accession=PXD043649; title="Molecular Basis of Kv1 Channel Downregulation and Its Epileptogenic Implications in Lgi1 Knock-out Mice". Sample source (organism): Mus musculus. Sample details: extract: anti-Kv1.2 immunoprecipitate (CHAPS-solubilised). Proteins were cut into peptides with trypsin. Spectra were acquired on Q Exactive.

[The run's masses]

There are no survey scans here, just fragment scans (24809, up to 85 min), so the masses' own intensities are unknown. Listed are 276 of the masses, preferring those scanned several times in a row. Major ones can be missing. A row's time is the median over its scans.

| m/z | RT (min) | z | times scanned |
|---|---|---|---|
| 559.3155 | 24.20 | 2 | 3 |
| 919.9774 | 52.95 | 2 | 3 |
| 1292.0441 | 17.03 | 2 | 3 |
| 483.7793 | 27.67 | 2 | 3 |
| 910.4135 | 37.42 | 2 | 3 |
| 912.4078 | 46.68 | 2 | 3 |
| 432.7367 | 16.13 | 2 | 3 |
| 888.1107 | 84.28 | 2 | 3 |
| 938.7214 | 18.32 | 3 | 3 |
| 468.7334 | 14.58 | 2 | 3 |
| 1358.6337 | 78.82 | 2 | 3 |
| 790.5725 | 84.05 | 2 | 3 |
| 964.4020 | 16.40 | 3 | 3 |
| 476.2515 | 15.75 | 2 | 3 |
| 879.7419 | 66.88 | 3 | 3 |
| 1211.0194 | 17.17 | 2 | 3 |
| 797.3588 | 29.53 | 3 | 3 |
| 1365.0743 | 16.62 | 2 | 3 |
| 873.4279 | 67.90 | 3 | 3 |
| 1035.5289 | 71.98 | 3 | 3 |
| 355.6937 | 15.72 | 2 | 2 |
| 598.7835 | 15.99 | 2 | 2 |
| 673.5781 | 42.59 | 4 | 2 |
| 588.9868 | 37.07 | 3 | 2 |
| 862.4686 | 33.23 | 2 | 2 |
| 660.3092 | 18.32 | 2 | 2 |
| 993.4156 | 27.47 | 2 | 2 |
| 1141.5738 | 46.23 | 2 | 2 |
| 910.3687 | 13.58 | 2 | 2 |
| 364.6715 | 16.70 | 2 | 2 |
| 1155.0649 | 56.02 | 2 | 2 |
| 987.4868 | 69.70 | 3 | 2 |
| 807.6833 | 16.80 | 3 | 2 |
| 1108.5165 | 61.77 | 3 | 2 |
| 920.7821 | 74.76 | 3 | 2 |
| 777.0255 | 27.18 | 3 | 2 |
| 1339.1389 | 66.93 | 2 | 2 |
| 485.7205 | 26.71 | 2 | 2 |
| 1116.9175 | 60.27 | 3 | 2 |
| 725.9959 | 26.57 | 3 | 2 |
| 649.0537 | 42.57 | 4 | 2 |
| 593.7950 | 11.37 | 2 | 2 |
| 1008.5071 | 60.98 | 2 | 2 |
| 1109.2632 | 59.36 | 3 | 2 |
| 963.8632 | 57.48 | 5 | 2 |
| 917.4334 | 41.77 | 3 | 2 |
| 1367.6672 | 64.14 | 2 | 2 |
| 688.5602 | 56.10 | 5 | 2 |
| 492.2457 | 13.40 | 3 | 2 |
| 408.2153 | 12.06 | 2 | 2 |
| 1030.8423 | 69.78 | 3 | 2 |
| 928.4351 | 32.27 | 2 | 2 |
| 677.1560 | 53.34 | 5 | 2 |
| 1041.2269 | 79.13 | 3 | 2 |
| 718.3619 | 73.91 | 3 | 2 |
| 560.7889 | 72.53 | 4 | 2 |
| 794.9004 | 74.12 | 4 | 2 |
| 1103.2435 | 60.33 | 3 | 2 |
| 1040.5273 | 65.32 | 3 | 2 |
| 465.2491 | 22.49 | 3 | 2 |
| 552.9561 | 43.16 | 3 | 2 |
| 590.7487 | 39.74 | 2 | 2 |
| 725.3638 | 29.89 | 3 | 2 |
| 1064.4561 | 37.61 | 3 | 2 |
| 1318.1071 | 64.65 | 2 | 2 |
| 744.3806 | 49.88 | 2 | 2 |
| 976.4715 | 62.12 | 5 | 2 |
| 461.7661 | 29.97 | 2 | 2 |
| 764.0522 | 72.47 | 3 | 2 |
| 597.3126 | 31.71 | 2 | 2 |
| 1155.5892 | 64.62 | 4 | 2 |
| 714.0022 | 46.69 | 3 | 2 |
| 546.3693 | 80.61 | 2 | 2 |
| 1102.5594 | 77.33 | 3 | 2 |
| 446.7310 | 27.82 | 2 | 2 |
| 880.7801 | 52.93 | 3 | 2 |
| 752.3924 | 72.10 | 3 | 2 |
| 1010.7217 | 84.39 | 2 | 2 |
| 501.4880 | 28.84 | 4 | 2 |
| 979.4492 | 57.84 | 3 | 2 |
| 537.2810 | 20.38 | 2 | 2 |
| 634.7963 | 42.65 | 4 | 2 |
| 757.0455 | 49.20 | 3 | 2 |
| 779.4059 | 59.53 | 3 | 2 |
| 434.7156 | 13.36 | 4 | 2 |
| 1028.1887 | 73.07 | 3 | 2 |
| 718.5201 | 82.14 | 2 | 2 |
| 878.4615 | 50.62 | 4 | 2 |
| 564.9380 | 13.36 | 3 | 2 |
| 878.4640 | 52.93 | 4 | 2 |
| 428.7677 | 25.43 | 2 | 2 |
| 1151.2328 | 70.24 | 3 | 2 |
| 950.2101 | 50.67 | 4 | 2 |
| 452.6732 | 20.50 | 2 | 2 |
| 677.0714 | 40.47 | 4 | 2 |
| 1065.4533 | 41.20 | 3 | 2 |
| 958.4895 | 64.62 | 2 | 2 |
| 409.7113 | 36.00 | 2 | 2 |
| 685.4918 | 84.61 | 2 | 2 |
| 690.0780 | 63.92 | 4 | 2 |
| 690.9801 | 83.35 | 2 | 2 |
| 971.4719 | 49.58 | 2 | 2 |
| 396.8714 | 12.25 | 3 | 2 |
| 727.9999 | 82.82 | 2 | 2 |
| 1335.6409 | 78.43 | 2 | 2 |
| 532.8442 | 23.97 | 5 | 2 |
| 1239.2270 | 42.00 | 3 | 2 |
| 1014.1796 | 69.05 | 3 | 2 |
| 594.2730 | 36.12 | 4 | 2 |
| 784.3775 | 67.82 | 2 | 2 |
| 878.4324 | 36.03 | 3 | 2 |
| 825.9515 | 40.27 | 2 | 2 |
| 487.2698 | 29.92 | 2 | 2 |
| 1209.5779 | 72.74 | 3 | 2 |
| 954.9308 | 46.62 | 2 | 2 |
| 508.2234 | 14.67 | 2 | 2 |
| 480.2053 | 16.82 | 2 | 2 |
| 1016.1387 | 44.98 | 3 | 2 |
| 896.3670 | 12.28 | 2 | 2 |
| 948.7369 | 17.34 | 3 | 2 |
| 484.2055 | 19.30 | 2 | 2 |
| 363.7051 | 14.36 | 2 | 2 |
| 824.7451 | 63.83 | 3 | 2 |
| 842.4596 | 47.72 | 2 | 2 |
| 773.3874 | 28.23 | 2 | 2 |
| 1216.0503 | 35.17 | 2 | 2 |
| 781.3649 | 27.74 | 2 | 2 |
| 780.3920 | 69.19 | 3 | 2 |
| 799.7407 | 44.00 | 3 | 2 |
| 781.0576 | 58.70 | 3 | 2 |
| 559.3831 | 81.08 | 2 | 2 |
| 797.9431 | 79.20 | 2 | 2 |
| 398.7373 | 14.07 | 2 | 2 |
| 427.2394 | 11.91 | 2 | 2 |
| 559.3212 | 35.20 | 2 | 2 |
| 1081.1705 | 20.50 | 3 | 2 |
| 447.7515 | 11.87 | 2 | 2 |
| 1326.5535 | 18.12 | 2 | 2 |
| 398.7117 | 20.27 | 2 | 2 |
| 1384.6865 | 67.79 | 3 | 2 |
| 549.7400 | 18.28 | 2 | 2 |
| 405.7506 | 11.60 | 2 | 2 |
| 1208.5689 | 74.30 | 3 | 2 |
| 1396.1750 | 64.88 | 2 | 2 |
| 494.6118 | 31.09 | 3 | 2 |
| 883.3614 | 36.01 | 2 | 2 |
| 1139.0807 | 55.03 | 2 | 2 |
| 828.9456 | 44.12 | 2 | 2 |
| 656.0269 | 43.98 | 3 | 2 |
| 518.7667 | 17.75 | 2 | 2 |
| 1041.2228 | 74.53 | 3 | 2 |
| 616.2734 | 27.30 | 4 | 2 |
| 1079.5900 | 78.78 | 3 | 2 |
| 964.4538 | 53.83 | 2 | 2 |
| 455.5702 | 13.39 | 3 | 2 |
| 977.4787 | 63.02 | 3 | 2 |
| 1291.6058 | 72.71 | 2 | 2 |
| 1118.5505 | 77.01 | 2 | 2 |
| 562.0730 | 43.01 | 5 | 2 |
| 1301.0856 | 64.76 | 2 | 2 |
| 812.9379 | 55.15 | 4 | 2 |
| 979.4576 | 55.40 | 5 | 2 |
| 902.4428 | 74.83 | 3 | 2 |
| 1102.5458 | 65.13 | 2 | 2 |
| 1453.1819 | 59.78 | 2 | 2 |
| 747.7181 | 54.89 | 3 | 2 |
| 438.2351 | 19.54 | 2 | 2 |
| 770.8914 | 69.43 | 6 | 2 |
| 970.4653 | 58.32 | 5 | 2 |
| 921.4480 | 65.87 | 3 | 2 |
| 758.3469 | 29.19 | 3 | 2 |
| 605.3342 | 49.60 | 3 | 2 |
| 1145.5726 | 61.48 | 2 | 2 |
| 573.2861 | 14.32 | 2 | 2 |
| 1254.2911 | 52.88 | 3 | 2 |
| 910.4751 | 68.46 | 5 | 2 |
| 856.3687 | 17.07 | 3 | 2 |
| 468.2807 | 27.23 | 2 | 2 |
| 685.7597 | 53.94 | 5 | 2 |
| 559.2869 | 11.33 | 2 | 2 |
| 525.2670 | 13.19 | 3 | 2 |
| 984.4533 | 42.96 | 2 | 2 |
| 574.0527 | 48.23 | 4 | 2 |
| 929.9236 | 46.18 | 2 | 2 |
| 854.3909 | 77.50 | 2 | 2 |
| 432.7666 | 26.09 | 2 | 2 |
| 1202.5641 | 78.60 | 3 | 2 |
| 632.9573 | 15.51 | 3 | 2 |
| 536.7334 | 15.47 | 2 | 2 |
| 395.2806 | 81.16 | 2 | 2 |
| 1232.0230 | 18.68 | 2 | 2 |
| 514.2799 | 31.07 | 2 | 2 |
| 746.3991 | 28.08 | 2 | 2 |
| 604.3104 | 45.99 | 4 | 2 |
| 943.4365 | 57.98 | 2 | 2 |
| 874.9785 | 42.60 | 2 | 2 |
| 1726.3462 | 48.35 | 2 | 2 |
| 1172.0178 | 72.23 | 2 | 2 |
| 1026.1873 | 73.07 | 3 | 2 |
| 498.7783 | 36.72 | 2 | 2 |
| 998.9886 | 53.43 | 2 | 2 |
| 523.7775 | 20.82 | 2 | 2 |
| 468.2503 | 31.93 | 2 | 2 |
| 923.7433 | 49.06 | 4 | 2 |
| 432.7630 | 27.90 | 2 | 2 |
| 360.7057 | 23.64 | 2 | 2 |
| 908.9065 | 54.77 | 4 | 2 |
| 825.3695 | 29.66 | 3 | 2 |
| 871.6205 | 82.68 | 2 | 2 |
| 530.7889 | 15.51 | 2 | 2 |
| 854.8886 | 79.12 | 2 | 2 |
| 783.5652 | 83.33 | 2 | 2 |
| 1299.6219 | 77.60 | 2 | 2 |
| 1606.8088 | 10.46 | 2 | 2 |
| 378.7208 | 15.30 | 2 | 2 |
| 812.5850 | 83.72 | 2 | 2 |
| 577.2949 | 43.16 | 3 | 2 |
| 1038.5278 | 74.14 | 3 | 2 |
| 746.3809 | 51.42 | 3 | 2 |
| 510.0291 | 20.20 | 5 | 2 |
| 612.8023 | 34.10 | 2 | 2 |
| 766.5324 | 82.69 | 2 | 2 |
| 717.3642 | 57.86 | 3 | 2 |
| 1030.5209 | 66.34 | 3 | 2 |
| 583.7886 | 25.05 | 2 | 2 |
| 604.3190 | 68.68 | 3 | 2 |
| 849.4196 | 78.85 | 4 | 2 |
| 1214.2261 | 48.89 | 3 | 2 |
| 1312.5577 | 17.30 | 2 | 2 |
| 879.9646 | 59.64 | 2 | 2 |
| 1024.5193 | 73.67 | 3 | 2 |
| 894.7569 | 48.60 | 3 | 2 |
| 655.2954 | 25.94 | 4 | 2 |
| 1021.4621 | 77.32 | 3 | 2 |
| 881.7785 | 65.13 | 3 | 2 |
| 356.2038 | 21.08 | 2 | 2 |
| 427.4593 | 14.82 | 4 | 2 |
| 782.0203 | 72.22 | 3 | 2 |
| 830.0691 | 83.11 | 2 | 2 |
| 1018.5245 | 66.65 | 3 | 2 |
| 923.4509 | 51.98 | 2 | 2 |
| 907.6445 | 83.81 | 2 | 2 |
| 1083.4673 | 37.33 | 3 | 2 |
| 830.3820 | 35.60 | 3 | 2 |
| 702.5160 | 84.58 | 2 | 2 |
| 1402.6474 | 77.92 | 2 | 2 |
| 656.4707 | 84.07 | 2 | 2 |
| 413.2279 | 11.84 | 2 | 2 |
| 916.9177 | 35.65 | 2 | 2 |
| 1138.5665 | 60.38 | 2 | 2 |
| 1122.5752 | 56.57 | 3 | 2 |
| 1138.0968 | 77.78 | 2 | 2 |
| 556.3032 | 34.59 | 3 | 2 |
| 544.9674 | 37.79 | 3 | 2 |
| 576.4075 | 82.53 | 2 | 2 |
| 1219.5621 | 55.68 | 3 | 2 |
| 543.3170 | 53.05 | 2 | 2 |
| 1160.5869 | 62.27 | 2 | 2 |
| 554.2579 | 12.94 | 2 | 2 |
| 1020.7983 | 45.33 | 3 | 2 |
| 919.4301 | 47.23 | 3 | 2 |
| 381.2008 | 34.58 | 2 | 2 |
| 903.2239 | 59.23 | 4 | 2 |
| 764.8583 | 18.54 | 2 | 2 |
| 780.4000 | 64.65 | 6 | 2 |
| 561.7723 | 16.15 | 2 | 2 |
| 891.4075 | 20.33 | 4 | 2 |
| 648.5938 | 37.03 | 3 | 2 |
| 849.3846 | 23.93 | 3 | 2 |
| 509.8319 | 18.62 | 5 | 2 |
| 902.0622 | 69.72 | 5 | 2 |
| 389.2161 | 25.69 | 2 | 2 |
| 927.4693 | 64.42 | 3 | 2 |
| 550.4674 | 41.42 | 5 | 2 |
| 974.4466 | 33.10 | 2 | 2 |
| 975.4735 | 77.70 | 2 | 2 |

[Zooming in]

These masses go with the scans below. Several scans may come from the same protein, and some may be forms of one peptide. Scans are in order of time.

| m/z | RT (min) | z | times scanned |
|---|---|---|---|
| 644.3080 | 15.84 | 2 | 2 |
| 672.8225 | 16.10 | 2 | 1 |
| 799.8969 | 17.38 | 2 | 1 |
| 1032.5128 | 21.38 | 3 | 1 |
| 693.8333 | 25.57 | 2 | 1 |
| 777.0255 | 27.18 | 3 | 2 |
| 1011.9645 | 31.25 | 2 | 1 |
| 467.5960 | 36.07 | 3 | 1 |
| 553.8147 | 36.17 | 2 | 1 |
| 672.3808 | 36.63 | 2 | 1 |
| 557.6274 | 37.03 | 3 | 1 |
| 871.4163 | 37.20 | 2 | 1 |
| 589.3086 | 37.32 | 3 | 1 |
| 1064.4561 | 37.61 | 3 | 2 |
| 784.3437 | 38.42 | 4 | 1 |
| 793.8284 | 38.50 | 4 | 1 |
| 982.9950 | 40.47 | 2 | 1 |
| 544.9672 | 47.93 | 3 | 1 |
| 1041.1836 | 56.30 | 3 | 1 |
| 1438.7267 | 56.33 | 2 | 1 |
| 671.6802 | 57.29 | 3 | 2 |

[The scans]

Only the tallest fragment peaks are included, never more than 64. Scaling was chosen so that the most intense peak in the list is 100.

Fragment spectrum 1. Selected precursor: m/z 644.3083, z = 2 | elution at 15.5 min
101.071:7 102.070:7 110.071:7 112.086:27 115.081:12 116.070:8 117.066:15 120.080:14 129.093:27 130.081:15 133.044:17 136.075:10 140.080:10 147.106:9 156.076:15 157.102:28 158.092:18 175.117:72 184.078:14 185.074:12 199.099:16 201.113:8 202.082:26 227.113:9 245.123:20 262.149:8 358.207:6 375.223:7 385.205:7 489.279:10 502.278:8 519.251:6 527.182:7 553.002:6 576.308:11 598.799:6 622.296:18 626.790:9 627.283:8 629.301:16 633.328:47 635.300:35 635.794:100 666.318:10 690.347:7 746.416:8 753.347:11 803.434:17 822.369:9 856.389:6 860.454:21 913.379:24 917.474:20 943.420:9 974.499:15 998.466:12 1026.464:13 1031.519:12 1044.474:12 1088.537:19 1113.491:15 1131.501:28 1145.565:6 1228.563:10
Putative IDs:
1. RSTSSFSC[+57.0215]LSR [99%]
Source protein: Keratin, type II cytoskeletal 2 epidermal (KRT2, P35908, Homo sapiens) (or a close relative), a common contaminant
Peak assignments: 635.794 parent-NH3++, 175.117 y1, 635.300 parent-H2O++, 1131.501 y10, 112.086 Imm-R-NH3, 913.379 b8, 245.123 y2-NH3, 622.296 y5, 158.092 y1-NH3, 133.044 Imm-C(cam), 1113.491 b10, 120.080 Imm-F, 1026.464 b9, 1044.474 y9, 998.466 a9, 753.347 b7, 666.318 b6, 227.113 b2-NH3, 943.420 y8, 262.149 y2, 519.251 b5, 856.389 y7, 358.207 y3-NH3

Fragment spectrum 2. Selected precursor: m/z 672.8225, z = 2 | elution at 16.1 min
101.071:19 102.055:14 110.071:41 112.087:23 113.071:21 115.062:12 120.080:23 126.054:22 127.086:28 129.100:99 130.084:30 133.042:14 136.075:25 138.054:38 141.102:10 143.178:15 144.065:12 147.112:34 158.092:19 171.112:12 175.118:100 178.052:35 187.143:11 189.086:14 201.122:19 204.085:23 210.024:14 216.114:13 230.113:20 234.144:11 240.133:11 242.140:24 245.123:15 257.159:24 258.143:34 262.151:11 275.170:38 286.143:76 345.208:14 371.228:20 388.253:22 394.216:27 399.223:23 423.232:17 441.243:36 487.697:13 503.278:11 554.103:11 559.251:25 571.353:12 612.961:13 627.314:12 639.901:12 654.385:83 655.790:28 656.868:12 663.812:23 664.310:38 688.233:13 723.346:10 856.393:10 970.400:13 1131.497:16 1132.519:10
Compared with scan 1, this peptide measures about 57.03 Da heavier. Shared peaks include scan 1's y1, y2, y7 and y10. Shifted by that mass: scan 1's b6 to 723.346, b8 to 970.400.
Putative IDs:
1. [+57.0215]-RSTSSFSC[+57.0215]LSR [80%]
Source protein: Keratin, type II cytoskeletal 2 epidermal (KRT2, P35908, Homo sapiens) (or a close relative), a common contaminant, if the peptide is right
Peak assignments: 175.118 y1, 664.310 parent-NH3++, 559.251 b5-NH3, 120.080 Imm-F, 112.087 Imm-R-NH3, 663.812 parent-H2O++, 158.092 y1-NH3, 1131.497 y10, 245.123 y2-NH3, 133.042 Imm-C(cam), 970.400 b8, 262.151 y2, 723.346 b6, 856.393 y7

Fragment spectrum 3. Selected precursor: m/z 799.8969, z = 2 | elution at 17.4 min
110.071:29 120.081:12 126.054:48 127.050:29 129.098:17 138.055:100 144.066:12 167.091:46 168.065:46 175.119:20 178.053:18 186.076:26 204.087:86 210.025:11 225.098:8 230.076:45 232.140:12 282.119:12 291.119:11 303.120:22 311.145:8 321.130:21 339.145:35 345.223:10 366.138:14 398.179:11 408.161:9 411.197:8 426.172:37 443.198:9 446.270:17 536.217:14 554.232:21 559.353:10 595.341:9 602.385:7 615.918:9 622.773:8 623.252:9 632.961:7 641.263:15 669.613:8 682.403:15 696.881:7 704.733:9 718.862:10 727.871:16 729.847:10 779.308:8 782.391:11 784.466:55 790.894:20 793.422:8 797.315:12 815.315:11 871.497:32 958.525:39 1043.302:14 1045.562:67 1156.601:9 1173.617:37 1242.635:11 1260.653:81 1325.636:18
Putative IDs:
1. GSH[+57.0215]SQSSSPGALTLGR [60%]
2. [+57.0215]-GSHSQSSSPGALTLGR [15%]
Same sequence; the site is what is uncertain.
Source protein: Synapsin-1 (Syn1, O88935), if the peptide is right
Peak assignments, assuming the first: 1260.653 y13, 1045.562 y11, 784.466 y8, 958.525 y10, 1173.617 y12, 426.172 b4, 339.145 b3, 871.497 y9, 110.071 Imm-H, 127.050 b2-H2O, 321.130 b3-H2O, 554.232 b5, 790.894 parent-H2O++, 175.119 y1, 446.270 y4, 727.871 y14++, 641.263 b6, 536.217 b5-H2O, 797.315 b8-H2O, 232.140 y2, 282.119 int(SH[+57.0215]), 1242.635 y13-H2O, 398.179 a4, 718.862 y14-H2O++, 345.223 y3, 559.353 y5, 623.252 b6-H2O, 408.161 b8++, 1156.601 y12-NH3, 311.145 a3

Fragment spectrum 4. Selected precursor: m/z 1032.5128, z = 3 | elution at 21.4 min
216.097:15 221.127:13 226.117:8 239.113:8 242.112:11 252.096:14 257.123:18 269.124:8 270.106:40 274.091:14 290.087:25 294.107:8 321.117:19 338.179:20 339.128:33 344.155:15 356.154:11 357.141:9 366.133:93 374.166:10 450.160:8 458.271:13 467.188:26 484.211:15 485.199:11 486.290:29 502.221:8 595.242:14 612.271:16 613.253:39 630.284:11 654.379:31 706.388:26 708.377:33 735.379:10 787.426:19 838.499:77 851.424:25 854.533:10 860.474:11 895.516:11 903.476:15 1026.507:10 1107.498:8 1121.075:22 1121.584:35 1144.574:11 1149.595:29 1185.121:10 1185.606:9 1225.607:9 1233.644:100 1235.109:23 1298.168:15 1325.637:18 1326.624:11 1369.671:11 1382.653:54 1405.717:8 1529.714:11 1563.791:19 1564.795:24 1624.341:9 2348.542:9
Putative IDs:
1. [+57.0215]-QTSQQPAGPPAQQRPPPQGGPPQPGPGPQR [30%]
Source protein: Synapsin-1 (Syn1, O88935), if the peptide is right
Peak assignments: 1233.644 y25++, 270.106 b2-NH3, 613.253 b5-NH3, 1121.584 y22++ iso1, 708.377 y7, 1149.595 y23++, 1564.795 y16 iso1, 1121.075 y22++, 1563.791 y16, 612.271 b5-H2O, 484.211 b4-H2O, 344.155 int(SQQ), 485.199 b4-NH3, 356.154 b3-H2O, 1369.671 y14, 1144.574 y12, 630.284 b5, 1026.507 parent-H2O+++, 374.166 b3, 1185.121 y24++, 357.141 b3-NH3, 1185.606 b23-H2O++, 269.124 b2-H2O, 502.221 b4, 226.117 int(PAG)

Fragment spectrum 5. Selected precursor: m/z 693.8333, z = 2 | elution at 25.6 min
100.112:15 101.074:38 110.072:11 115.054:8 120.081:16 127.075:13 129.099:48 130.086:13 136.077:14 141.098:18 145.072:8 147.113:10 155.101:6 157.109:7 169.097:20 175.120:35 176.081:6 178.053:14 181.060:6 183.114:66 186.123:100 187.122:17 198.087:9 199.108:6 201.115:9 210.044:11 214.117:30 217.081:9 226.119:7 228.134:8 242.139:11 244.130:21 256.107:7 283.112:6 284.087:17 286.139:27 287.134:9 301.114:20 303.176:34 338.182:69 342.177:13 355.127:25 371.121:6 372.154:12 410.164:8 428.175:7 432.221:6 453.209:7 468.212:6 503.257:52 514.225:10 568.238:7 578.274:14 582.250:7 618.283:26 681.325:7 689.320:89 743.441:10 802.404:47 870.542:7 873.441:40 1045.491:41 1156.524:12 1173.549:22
Putative IDs:
1. NVQD[+57.0215]AIADAEQR [90%]
Source protein: Keratin, type II cytoskeletal 2 epidermal (KRT2, P35908, Homo sapiens) (or a close relative), a common contaminant
Peak assignments: 186.123 a2, 689.320 y6, 503.257 y4, 802.404 y7, 1045.491 y9, 873.441 y8, 175.120 y1, 303.176 y2, 214.117 b2, 618.283 y5, 1173.549 y10, 301.114 int(QD[+57.0215]), 578.274 y10-H2O++, 342.177 b3, 372.154 int(QD[+57.0215]A), 1156.524 y10-NH3, 514.225 b4, 228.134 int(VQ), 568.238 b5-NH3, 157.109 y1-H2O, 681.325 b6-NH3, 432.221 y3

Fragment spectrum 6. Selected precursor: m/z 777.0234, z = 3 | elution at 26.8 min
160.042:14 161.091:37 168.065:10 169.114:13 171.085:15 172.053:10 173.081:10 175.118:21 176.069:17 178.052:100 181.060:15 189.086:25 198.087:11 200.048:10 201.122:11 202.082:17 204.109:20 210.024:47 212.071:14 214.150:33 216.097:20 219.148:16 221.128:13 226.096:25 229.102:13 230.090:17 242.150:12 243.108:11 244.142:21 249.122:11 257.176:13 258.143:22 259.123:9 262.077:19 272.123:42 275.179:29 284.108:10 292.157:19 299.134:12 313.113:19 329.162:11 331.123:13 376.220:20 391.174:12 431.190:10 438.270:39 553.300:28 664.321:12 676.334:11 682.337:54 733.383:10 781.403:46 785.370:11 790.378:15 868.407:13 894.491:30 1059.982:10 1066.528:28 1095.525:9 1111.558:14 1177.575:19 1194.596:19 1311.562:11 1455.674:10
Putative IDs:
1. TSQNSELNNM[+15.9949]QD[+57.0215]LVEDYKK [90%]
Source protein: Keratin, type II cytoskeletal 2 epidermal (KRT2, P35908, Homo sapiens) (or a close relative), a common contaminant
Peak assignments: 682.337 y5, 781.403 y6, 438.270 y3, 161.091 a2, 894.491 y7, 1066.528 y8, 553.300 y4, 189.086 b2, 1177.575 y9-NH3, 1194.596 y9, 313.113 int(NSE-H2O), 331.123 int(NSE), 664.321 y5-H2O, 299.134 b3-H2O, 785.370 y12++, 1455.674 y11, 431.190 b4

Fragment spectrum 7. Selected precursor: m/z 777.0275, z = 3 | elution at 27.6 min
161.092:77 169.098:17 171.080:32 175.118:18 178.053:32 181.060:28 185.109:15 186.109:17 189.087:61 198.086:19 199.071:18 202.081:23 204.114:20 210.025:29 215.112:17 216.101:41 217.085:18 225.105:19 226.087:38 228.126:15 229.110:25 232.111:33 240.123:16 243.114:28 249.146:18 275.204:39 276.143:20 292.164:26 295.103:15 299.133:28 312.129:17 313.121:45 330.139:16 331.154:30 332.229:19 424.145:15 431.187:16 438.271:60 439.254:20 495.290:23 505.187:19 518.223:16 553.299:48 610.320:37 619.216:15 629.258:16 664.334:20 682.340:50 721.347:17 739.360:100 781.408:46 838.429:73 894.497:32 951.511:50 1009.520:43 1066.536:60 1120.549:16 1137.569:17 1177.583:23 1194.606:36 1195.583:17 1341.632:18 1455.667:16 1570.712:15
Putative IDs:
1. TSQNSELNNM[+15.9949]QDLVED[+57.0215]YKK [25%]
2. TSQNSELNNM[+15.9949]QDLVEDYK[+57.0215]K [20%]
3. TSQNSELNNM[+15.9949]QDLVE[+57.0215]DYKK [20%]
Same sequence; the site is what is uncertain.
Source protein: Keratin, type II cytoskeletal 2 epidermal (KRT2, P35908, Homo sapiens) (or a close relative), a common contaminant, if the peptide is right
Peak assignments, assuming the first: 739.360 y5, 161.092 a2, 838.429 y6, 189.087 b2, 1066.536 y8, 438.271 y3, 951.511 y7, 275.204 y2, 610.320 y4, 1194.606 y9, 299.133 b3-H2O, 292.164 int(YK), 1177.583 y9-NH3, 202.081 int(NS), 1341.632 y10, 721.347 y5-H2O, 312.129 int(SQN-H2O), 330.139 int(SQN), 1455.667 y11, 431.187 b4, 518.223 b5, 629.258 b6-H2O

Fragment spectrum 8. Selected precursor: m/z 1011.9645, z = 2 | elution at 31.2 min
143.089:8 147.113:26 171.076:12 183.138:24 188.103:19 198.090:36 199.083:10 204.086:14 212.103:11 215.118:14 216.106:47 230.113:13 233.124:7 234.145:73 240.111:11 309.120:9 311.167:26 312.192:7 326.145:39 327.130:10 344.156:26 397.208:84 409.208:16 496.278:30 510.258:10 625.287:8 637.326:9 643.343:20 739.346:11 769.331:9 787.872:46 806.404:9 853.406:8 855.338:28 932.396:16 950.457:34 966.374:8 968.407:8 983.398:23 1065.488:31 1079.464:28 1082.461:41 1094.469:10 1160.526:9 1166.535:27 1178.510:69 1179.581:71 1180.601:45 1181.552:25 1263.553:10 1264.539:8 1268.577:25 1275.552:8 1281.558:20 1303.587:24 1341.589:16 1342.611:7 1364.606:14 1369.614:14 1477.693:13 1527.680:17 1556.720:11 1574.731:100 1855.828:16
Putative IDs: no reliable match

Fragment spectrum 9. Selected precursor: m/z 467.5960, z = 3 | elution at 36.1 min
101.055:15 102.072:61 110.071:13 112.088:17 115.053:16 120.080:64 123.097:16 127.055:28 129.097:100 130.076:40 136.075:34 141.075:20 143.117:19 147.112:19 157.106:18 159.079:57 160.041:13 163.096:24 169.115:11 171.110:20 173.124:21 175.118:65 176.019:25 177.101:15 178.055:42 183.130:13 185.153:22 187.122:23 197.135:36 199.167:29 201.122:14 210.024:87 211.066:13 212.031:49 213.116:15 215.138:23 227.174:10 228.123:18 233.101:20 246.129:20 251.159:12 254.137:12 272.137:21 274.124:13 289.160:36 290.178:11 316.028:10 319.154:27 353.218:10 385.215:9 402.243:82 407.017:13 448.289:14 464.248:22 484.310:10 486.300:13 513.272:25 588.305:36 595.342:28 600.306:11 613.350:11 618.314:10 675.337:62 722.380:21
Putative IDs:
1. EIKIEISE[+57.0215]LNR [90%]
Source protein: Keratin, type II cytoskeletal 2 epidermal (KRT2, P35908, Homo sapiens) (or a close relative), a common contaminant
Peak assignments: 402.243 y3, 175.118 y1, 675.337 y5, 289.160 y2, 588.305 y4, 595.342 b5-H2O, 215.138 a2, 157.106 y1-H2O, 613.350 b5, 484.310 b4, 353.218 b3-H2O, 385.215 y3-NH3

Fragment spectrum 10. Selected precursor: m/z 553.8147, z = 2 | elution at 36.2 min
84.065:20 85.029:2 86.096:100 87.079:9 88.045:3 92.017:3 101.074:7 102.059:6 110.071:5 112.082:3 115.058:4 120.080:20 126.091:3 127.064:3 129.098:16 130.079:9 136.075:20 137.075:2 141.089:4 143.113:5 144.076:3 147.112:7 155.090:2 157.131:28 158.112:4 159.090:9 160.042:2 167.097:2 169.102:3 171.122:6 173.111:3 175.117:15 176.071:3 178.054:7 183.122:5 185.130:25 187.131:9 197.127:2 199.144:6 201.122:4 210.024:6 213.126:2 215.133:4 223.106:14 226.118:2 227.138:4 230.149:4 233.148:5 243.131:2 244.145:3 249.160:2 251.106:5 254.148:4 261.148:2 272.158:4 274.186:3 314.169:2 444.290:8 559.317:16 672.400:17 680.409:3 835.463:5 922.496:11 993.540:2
Putative IDs:
1. LASYLERVR [40%]
Source protein: Keratin, type I cytoskeletal 40 (Krt40, Q6IFX3) (or a close relative), if the peptide is right
Peak assignments: 86.096 Imm-L/I, 157.131 a2, 185.130 b2, 136.075 Imm-Y, 672.400 y5, 559.317 y4, 175.117 y1, 922.496 y7, 835.463 y6, 254.148 b3-H2O, 272.158 b3, 274.186 y2, 243.131 int(LE), 993.540 y8

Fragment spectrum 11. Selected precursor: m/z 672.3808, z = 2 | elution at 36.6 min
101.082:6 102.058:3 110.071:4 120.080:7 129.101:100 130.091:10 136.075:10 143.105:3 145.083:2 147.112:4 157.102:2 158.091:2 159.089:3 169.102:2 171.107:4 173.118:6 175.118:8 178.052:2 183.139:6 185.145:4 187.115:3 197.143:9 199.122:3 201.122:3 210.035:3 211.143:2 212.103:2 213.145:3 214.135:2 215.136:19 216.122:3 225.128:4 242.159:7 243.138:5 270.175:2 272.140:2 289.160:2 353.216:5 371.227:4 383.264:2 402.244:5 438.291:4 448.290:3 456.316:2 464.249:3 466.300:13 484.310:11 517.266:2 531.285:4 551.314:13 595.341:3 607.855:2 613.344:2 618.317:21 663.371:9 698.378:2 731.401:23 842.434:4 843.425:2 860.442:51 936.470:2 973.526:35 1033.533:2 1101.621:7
Against scan 9, the neutral mass is about 57.02 Da lighter. The peaks in common include that scan's b4, y1, y2 and y3. Shifted by that mass: scan 9's y4 to 531.285, y5 to 618.317.
Putative IDs:
1. EIKIEISELNR [99%]
Source protein: Keratin, type II cytoskeletal 2 epidermal (KRT2, P35908, Homo sapiens) (or a close relative), a common contaminant
Peak assignments: 860.442 y7, 973.526 y8, 731.401 y6, 618.317 y5, 215.136 a2, 551.314 y9++, 466.300 b4-H2O, 484.310 b4, 663.371 parent-H2O++, 175.118 y1, 1101.621 y9, 402.244 y3, 353.216 b3-H2O, 371.227 b3, 842.434 y7-H2O, 531.285 y4, 201.122 int(IS), 595.341 b5-H2O, 289.160 y2, 158.091 y1-NH3, 456.316 a4, 607.855 y10++

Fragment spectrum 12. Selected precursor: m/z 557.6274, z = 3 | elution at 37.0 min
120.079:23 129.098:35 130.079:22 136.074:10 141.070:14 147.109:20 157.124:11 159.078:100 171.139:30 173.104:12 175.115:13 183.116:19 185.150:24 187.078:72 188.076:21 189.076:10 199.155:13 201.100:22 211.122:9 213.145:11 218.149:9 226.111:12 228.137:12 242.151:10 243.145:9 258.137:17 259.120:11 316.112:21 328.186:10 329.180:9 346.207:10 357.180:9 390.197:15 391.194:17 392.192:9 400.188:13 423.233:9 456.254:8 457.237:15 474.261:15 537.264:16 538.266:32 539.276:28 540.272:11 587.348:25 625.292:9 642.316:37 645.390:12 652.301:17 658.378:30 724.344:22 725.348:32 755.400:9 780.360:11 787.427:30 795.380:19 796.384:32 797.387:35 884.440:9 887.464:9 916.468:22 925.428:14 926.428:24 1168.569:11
Putative IDs:
1. NKLND[+57.0215]LEEALQQAK [60%]
2. [+57.0215]-NKLNDLEEALQQAK [10%]
Same sequence; the site is what is uncertain.
Source protein: Keratin, type II cytoskeletal 2 epidermal (KRT2, P35908, Homo sapiens) (or a close relative), a common contaminant, if the peptide is right
Peak assignments, assuming the first: 642.316 b5, 658.378 y6, 787.427 y7, 587.348 y5, 916.468 y8, 457.237 y4-NH3, 474.261 y4, 346.207 y3, 218.149 y2, 755.400 b6, 329.180 y3-NH3, 243.145 b2, 625.292 b5-NH3, 884.440 b7, 456.254 y4-H2O

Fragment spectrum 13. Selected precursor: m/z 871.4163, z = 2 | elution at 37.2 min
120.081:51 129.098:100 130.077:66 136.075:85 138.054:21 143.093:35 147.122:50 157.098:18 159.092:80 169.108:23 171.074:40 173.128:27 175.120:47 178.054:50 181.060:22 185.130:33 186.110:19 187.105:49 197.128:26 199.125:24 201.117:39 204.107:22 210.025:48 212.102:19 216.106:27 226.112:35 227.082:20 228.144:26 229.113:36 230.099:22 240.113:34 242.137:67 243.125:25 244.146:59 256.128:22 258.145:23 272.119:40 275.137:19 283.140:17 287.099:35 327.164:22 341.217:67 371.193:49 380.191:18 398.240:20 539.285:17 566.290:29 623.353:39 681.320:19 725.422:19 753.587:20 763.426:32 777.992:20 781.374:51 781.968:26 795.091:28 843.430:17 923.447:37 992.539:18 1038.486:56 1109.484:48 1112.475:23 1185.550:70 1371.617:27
Putative IDs:
1. AAVEWFDGK[+57.0215]DFQGSK [35%]
Source protein: RNA-binding protein EWS (Ewsr1, Q61545), if the peptide is right
Peak assignments: 159.092 Imm-W, 1185.550 y10, 1038.486 y9, 120.081 Imm-F, 371.193 b4, 923.447 y8, 566.290 y5, 1371.617 y11, 681.320 y6

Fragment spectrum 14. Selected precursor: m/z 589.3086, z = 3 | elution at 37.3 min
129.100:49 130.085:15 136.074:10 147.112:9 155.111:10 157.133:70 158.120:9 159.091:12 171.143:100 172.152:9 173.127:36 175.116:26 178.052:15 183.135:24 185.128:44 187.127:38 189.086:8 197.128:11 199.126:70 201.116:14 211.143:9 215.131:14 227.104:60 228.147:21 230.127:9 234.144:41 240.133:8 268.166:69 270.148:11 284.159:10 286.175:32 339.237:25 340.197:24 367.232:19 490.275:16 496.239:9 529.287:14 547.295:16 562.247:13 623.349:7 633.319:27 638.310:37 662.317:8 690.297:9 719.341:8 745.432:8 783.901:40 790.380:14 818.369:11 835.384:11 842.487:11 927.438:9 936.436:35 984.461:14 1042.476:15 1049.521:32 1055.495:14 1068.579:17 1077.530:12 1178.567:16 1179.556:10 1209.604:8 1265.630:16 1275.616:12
Putative IDs:
1. LATVDGDKVQLEDFSK at M+1 [90%]
Source protein: EF-hand calcium binding domain 3 (Efcab3, A0A1D5RLM8)
Peak assignments: 157.133 a2, 268.166 b3-H2O, 129.100 y1-H2O, 185.128 b2, 234.144 y2, 286.175 b3, 633.319 y11++, 367.232 b4-H2O, 1265.630 y11, 547.295 y9++, 130.085 y1-NH3, 147.112 y1, 496.239 y4

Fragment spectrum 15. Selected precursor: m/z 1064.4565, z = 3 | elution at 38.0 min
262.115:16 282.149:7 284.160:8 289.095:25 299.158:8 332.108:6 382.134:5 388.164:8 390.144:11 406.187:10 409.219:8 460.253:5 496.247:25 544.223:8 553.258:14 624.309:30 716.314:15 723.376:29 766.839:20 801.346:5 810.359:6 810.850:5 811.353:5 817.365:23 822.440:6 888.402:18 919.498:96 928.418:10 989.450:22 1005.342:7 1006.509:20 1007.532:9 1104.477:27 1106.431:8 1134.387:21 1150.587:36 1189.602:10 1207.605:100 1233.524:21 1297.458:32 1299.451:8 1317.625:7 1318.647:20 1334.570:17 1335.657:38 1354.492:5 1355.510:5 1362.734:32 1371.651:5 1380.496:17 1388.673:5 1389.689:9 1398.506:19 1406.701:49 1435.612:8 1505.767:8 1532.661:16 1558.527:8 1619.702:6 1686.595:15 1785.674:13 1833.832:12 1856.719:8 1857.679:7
Putative IDs:
1. SDEYNSH[+57.0215]DEYTC[+57.0215]QVAQGSGSPVVQSFSR [30%]
2. SDEYNSHD[+57.0215]EYTC[+57.0215]QVAQGSGSPVVQSFSR [30%]
3. SDEYNSHDE[+57.0215]YTC[+57.0215]QVAQGSGSPVVQSFSR [5%]
Same sequence; the site is what is uncertain.
Peak assignments, assuming the first: 1207.605 y12, 919.498 y8, 1406.701 y14, 1335.657 y13, 1150.587 y11, 1297.458 b10, 624.309 y5, 723.376 y6, 496.247 y4, 289.095 int(C[+57.0215]Q), 1134.387 b9, 1318.647 y13-NH3, 1398.506 b11, 1380.496 b11-H2O, 1686.595 b13, 1785.674 b14, 390.144 int(TC[+57.0215]Q), 1189.602 y12-H2O, 284.160 int(SPV), 1505.767 y15, 1558.527 b12, 409.219 y3, 388.164 int(C[+57.0215]QV), 332.108 b3, 822.440 y7, 460.253 y8++

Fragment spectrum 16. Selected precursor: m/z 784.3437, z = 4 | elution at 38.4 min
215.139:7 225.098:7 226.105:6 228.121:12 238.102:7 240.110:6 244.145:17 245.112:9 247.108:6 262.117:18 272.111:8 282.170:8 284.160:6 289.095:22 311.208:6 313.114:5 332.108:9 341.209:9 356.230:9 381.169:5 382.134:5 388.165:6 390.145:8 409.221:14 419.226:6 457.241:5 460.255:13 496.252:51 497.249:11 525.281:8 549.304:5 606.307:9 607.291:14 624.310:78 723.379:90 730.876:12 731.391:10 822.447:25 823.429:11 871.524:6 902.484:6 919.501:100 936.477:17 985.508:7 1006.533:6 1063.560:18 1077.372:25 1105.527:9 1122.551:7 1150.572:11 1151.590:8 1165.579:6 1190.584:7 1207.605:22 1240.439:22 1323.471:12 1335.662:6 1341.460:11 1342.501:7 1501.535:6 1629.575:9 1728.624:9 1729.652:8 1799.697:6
Putative IDs:
1. SDEYNSHDEYTC[+57.0215]QVAQGSGSPVVQSFSR [99%]
Peak assignments: 919.501 y8, 723.379 y6, 624.310 y5, 496.252 y4, 1077.372 b9, 822.447 y7, 1240.439 b10, 1207.605 y12, 289.095 int(C[+57.0215]Q), 1063.560 y10, 244.145 y2-H2O, 607.291 y5-NH3, 409.221 y3, 460.255 y8++, 1323.471 b11-H2O, 1150.572 y11, 606.307 y5-H2O, 1728.624 b14, 332.108 b3, 1629.575 b13, 390.145 int(TC[+57.0215]Q), 225.098 int(SH), 1190.584 y12-NH3, 388.165 int(C[+57.0215]QV), 1335.662 y13, 902.484 y8-NH3, 1006.533 y9, 284.160 int(SPV), 1799.697 b15, 1501.535 b12, 382.134 int(HDE)

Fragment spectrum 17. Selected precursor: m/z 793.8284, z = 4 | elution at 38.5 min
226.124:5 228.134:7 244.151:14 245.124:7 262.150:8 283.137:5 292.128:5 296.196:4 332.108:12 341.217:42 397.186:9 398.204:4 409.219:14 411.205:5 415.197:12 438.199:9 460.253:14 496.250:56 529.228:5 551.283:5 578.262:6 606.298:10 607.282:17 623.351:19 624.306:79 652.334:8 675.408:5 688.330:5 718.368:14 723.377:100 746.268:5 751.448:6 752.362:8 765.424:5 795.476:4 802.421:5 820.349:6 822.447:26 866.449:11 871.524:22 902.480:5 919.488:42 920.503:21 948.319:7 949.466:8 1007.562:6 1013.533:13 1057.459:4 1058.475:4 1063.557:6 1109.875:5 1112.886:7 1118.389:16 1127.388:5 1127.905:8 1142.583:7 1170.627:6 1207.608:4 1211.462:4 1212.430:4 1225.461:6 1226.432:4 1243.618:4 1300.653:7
Putative IDs:
1. SDEYNSHDEYTC[+57.0215]QVAQGSGSPVVQSFSR plus a calcium ion in place of two protons (+37.947 Da), site not determined [40%]
Peak assignments: 723.377 y6, 624.306 y5, 496.250 y4, 919.488 y8, 822.447 y7, 607.282 y5-NH3, 1118.389 b20-H2O++, 460.253 y8++, 409.219 y3, 332.108 b3, 606.298 y5-H2O, 262.150 y2, 245.124 y2-NH3, 228.134 int(QV), 1225.461 b22++, 1063.557 y10, 1127.388 b20++, 902.480 y8-NH3, 1207.608 y12, 296.196 int(PVV)

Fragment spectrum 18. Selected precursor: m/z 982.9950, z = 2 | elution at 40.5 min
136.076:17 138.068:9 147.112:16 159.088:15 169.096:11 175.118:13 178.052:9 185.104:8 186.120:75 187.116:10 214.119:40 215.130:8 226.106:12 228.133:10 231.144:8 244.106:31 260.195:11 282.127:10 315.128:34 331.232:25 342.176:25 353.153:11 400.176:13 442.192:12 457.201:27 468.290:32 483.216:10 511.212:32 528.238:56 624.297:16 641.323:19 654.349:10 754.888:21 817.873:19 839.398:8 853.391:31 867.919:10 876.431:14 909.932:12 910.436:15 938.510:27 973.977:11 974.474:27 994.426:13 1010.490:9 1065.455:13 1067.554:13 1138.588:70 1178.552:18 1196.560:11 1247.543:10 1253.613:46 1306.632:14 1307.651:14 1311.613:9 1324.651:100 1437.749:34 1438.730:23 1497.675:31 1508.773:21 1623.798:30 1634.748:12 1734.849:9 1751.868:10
Against scan 5, this peptide measures about 578.32 Da heavier. The peaks in common include scan 5's b2 and b3. Shifted by that mass: that scan's y9 to 1623.798 (y15 here), y10 to 1751.868 (y16 here).
Putative IDs:
1. NVQDAIADAEQRGEHALK [99%]
Source protein: Keratin, type II cytoskeletal 2 epidermal (KRT2, P35908, Homo sapiens) (or a close relative), a common contaminant
Peak assignments: 1324.651 y12, 186.120 a2, 1138.588 y10, 528.238 b5, 1253.613 y11, 214.119 b2, 1437.749 y13, 315.128 int(QDA), 468.290 y4, 511.212 b5-NH3, 1497.675 b14, 853.391 b16++, 1623.798 y15, 457.201 b4, 938.510 y8, 974.474 parent-NH3++, 342.176 b3, 331.232 y3, 1508.773 y14, 754.888 y14++, 817.873 b15++, 641.323 b6, 624.297 b6-NH3, 147.112 y1, 910.436 b17++ iso1, 876.431 y16++, 1306.632 y12-H2O, 1067.554 y9, 909.932 b17++, 1634.748 b15, 973.977 parent-H2O++, 260.195 y2, 654.349 y6, 1751.868 y16, 228.133 int(VQ), 867.919 y16-NH3++, 1311.613 b12

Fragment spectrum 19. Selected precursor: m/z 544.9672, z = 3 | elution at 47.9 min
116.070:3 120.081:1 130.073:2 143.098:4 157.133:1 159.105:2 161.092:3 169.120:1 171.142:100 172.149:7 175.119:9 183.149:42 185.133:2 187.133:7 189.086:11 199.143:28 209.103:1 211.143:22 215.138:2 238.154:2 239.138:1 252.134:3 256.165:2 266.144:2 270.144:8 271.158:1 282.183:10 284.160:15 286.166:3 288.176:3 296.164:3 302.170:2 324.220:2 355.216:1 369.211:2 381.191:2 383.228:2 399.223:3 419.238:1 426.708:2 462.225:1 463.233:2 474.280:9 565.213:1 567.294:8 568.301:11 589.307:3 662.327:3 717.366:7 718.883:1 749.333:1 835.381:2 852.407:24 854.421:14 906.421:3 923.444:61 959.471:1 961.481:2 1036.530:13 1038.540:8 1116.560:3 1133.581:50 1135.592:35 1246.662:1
Putative IDs: no peptide assigned

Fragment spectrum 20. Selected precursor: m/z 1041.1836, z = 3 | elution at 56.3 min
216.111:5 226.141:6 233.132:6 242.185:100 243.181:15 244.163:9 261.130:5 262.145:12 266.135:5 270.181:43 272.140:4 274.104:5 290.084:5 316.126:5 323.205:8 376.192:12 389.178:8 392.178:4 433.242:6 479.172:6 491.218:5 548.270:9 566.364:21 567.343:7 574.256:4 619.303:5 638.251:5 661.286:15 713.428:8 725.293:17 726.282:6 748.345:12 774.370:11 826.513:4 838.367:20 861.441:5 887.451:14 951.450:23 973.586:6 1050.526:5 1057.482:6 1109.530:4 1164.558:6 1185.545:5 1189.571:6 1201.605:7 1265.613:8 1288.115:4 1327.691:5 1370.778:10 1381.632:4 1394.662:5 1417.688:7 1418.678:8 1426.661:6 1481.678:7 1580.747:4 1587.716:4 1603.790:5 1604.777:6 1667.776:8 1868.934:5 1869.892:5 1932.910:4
Putative IDs:
1. [+57.0215]-VLYDAEISQIHQSVTDTNVILSM[+15.9949]DNSR [75%]
Source protein: Keratin, type II cytoskeletal 2 epidermal (KRT2, P35908, Homo sapiens) (or a close relative), a common contaminant, if the peptide is right
Peak assignments: 242.185 a2, 270.181 b2, 951.450 y8, 838.367 y7, 661.286 y6-CH4SO, 887.451 y8-CH4SO, 748.345 b6, 376.192 y3, 774.370 y7-CH4SO, 548.270 b4, 1667.776 y15, 1265.613 y11, 1417.688 y13-CH4SO, 1201.605 y11-CH4SO, 1481.678 y13, 1426.661 y25++, 433.242 b3, 1164.558 y10, 479.172 int(YDAE), 1050.526 y9, 619.303 b5, 1394.662 y25-CH4SO++, 1603.790 y15-CH4SO, 638.251 y5, 491.218 y4, 1932.910 y17, 1580.747 y14, 574.256 y5-CH4SO, 392.178 int(LYD)

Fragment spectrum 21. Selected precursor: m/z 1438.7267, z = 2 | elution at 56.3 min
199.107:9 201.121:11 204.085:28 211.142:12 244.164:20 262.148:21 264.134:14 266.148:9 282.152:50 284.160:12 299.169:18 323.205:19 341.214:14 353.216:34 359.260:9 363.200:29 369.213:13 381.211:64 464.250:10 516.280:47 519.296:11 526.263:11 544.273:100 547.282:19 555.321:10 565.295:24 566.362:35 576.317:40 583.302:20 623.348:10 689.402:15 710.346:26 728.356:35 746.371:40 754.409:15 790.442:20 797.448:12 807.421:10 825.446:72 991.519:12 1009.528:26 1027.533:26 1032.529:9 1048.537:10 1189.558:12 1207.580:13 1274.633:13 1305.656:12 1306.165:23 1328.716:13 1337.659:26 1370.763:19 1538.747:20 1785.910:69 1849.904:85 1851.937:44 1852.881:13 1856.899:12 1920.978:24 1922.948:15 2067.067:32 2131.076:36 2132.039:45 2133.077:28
Putative IDs:
1. TTPPSVYPLAP[+15.9949]GSAAQTNSMVTLGC[+57.0215]LVK [20%]
2. TTPPSVYPLAPGSAAQTNSM[+15.9949]VTLGC[+57.0215]LVK [15%]
Same sequence; the site is what is uncertain.
Source protein: Ig gamma-1 chain C region, membrane-bound form (Ighg1, P01869), if the peptide is right
Peak assignments, assuming the first: 544.273 int(PPSVY), 1849.904 y18, 381.211 int(PPSV), 746.371 b7, 576.317 y5, 2131.076 y21, 728.356 b7-H2O, 1009.528 b10-H2O, 1027.533 b10, 1337.659 y26++, 1920.978 y19, 565.295 b6-H2O, 583.302 b6, 790.442 y7, 689.402 y6, 1305.656 y12-NH3, 284.160 int(PSV), 1856.899 b19, 519.296 y4, 266.148 int(PSV-H2O), 359.260 y3

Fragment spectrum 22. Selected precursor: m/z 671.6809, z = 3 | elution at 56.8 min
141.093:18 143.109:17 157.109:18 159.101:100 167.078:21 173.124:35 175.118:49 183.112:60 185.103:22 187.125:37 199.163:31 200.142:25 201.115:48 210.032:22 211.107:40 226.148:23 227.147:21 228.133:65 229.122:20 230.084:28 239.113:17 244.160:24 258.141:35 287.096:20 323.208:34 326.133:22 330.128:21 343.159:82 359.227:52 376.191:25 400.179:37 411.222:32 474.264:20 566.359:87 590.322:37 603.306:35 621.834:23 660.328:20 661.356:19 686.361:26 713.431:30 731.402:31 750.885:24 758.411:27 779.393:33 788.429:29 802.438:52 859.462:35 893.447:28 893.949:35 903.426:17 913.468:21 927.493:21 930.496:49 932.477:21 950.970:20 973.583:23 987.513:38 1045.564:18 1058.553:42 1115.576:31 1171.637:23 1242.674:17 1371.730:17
Putative IDs:
1. LNDLE[+57.0215]EALQQAKEDLAR [65%]
2. LND[+57.0215]LEEALQQAKEDLAR [5%]
Same sequence; the site is what is uncertain.
Source protein: Keratin, type II cytoskeletal 2 epidermal (KRT2, P35908, Homo sapiens) (or a close relative), a common contaminant, if the peptide is right
Peak assignments, assuming the first: 343.159 b3, 228.133 b2, 802.438 y7, 930.496 y8, 175.118 y1, 1058.553 y9, 211.107 b2-NH3, 893.949 y15++ iso1, 603.306 y5, 779.393 y13++, 731.402 y6, 893.447 y15++, 686.361 y12++, 621.834 y11++, 1171.637 y10, 326.133 b3-NH3, 913.468 y8-NH3, 229.122 y4-NH3++, 474.264 y4, 157.109 y1-H2O, 1242.674 y11

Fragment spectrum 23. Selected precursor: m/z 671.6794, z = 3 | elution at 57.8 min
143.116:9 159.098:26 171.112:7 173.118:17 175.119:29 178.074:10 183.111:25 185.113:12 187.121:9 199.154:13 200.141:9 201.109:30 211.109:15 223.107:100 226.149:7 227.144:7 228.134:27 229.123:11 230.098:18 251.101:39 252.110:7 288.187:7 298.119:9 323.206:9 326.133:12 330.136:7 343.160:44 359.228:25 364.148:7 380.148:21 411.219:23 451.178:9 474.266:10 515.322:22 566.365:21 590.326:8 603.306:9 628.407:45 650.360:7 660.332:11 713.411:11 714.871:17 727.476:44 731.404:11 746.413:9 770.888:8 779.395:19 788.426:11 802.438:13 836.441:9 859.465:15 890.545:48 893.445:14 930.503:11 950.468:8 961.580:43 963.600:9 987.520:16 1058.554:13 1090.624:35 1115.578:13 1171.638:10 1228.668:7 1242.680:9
Putative IDs:
1. LNDLEE[+57.0215]ALQQAKEDLAR [35%]
2. LNDLEEALQQAKE[+57.0215]DLAR [20%]
3. LNDLEEALQQAK[+57.0215]EDLAR [15%]
Same sequence; the site is what is uncertain.
Source protein: Keratin, type II cytoskeletal 2 epidermal (KRT2, P35908, Homo sapiens) (or a close relative), a common contaminant, if the peptide is right
Peak assignments, assuming the first: 343.160 b3, 175.119 y1, 228.134 b2, 779.395 y13++, 714.871 y12++, 211.109 b2-NH3, 893.445 y15++, 802.438 y7, 1058.554 y9, 326.133 b3-NH3, 930.503 y8, 731.404 y6, 229.123 y4-NH3++, 474.266 y4, 1171.638 y10, 603.306 y5, 200.141 a2, 1242.680 y11, 950.468 y16++, 770.888 y13-NH3++

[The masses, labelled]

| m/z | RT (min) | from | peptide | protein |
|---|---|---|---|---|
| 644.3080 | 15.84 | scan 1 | RSTSSFSC[+57.0215]LSR | KRT2 of Homo sapiens (or a close relative), a contaminant |
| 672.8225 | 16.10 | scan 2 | [+57.0215]-RSTSSFSC[+57.0215]LSR (uncertain) | KRT2 of Homo sapiens (or a close relative), a contaminant, if the peptide is right |
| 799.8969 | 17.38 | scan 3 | GSH[+57.0215]SQSSSPGALTLGR (uncertain) | Syn1, if the peptide is right |
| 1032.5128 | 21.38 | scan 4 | [+57.0215]-QTSQQPAGPPAQQRPPPQGGPPQPGPGPQR (only a guess) | Syn1, if the peptide is right |
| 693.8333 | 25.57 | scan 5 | NVQD[+57.0215]AIADAEQR | KRT2 of Homo sapiens (or a close relative), a contaminant |
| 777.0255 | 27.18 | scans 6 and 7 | TSQNSELNNM[+15.9949]QD[+57.0215]LVEDYKK | KRT2 of Homo sapiens (or a close relative), a contaminant |
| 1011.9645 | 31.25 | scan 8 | unassigned | - |
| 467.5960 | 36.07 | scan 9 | EIKIEISE[+57.0215]LNR | KRT2 of Homo sapiens (or a close relative), a contaminant |
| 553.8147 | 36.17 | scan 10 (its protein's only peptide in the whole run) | LASYLERVR (only a guess) | Krt40 (or a close relative), if the peptide is right (rests on one peptide) |
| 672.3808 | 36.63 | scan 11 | EIKIEISELNR | KRT2 of Homo sapiens (or a close relative), a contaminant |
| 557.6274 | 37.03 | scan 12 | NKLND[+57.0215]LEEALQQAK (uncertain) | KRT2 of Homo sapiens (or a close relative), a contaminant, if the peptide is right |
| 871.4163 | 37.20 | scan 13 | AAVEWFDGK[+57.0215]DFQGSK (only a guess) | Ewsr1, if the peptide is right |
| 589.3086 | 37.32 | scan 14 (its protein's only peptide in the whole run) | LATVDGDKVQLEDFSK at M+1 | Efcab3 (rests on one peptide) |
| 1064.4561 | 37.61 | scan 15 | SDEYNSH[+57.0215]DEYTC[+57.0215]QVAQGSGSPVVQSFSR (only a guess) | - |
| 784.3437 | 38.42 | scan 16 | SDEYNSHDEYTC[+57.0215]QVAQGSGSPVVQSFSR | - |
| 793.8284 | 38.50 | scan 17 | SDEYNSHDEYTC[+57.0215]QVAQGSGSPVVQSFSR with a calcium ion in place of two protons (+37.947 Da); the site is not settled (only a guess) | - |
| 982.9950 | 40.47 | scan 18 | NVQDAIADAEQRGEHALK | KRT2 of Homo sapiens (or a close relative), a contaminant |
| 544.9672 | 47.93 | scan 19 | unassigned | - |
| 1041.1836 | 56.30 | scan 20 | [+57.0215]-VLYDAEISQIHQSVTDTNVILSM[+15.9949]DNSR (uncertain) | KRT2 of Homo sapiens (or a close relative), a contaminant, if the peptide is right |
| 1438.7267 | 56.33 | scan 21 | TTPPSVYPLAP[+15.9949]GSAAQTNSMVTLGC[+57.0215]LVK (only a guess) | Ighg1, if the peptide is right |
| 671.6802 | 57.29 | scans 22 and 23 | LNDLE[+57.0215]EALQQAKEDLAR (uncertain) | KRT2 of Homo sapiens (or a close relative), a contaminant, if the peptide is right |

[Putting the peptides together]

- Scans 1, 5, 6, 9, 11 and 18: 5 peptides of Keratin, type II cytoskeletal 2 epidermal (KRT2, P35908, Homo sapiens), a common contaminant. These scans cover residues 35-45, 248-266, 391-401 and 419-436 of its 639 residues. Scans 2, 7, 12, 20, 22 and 23 may belong here too.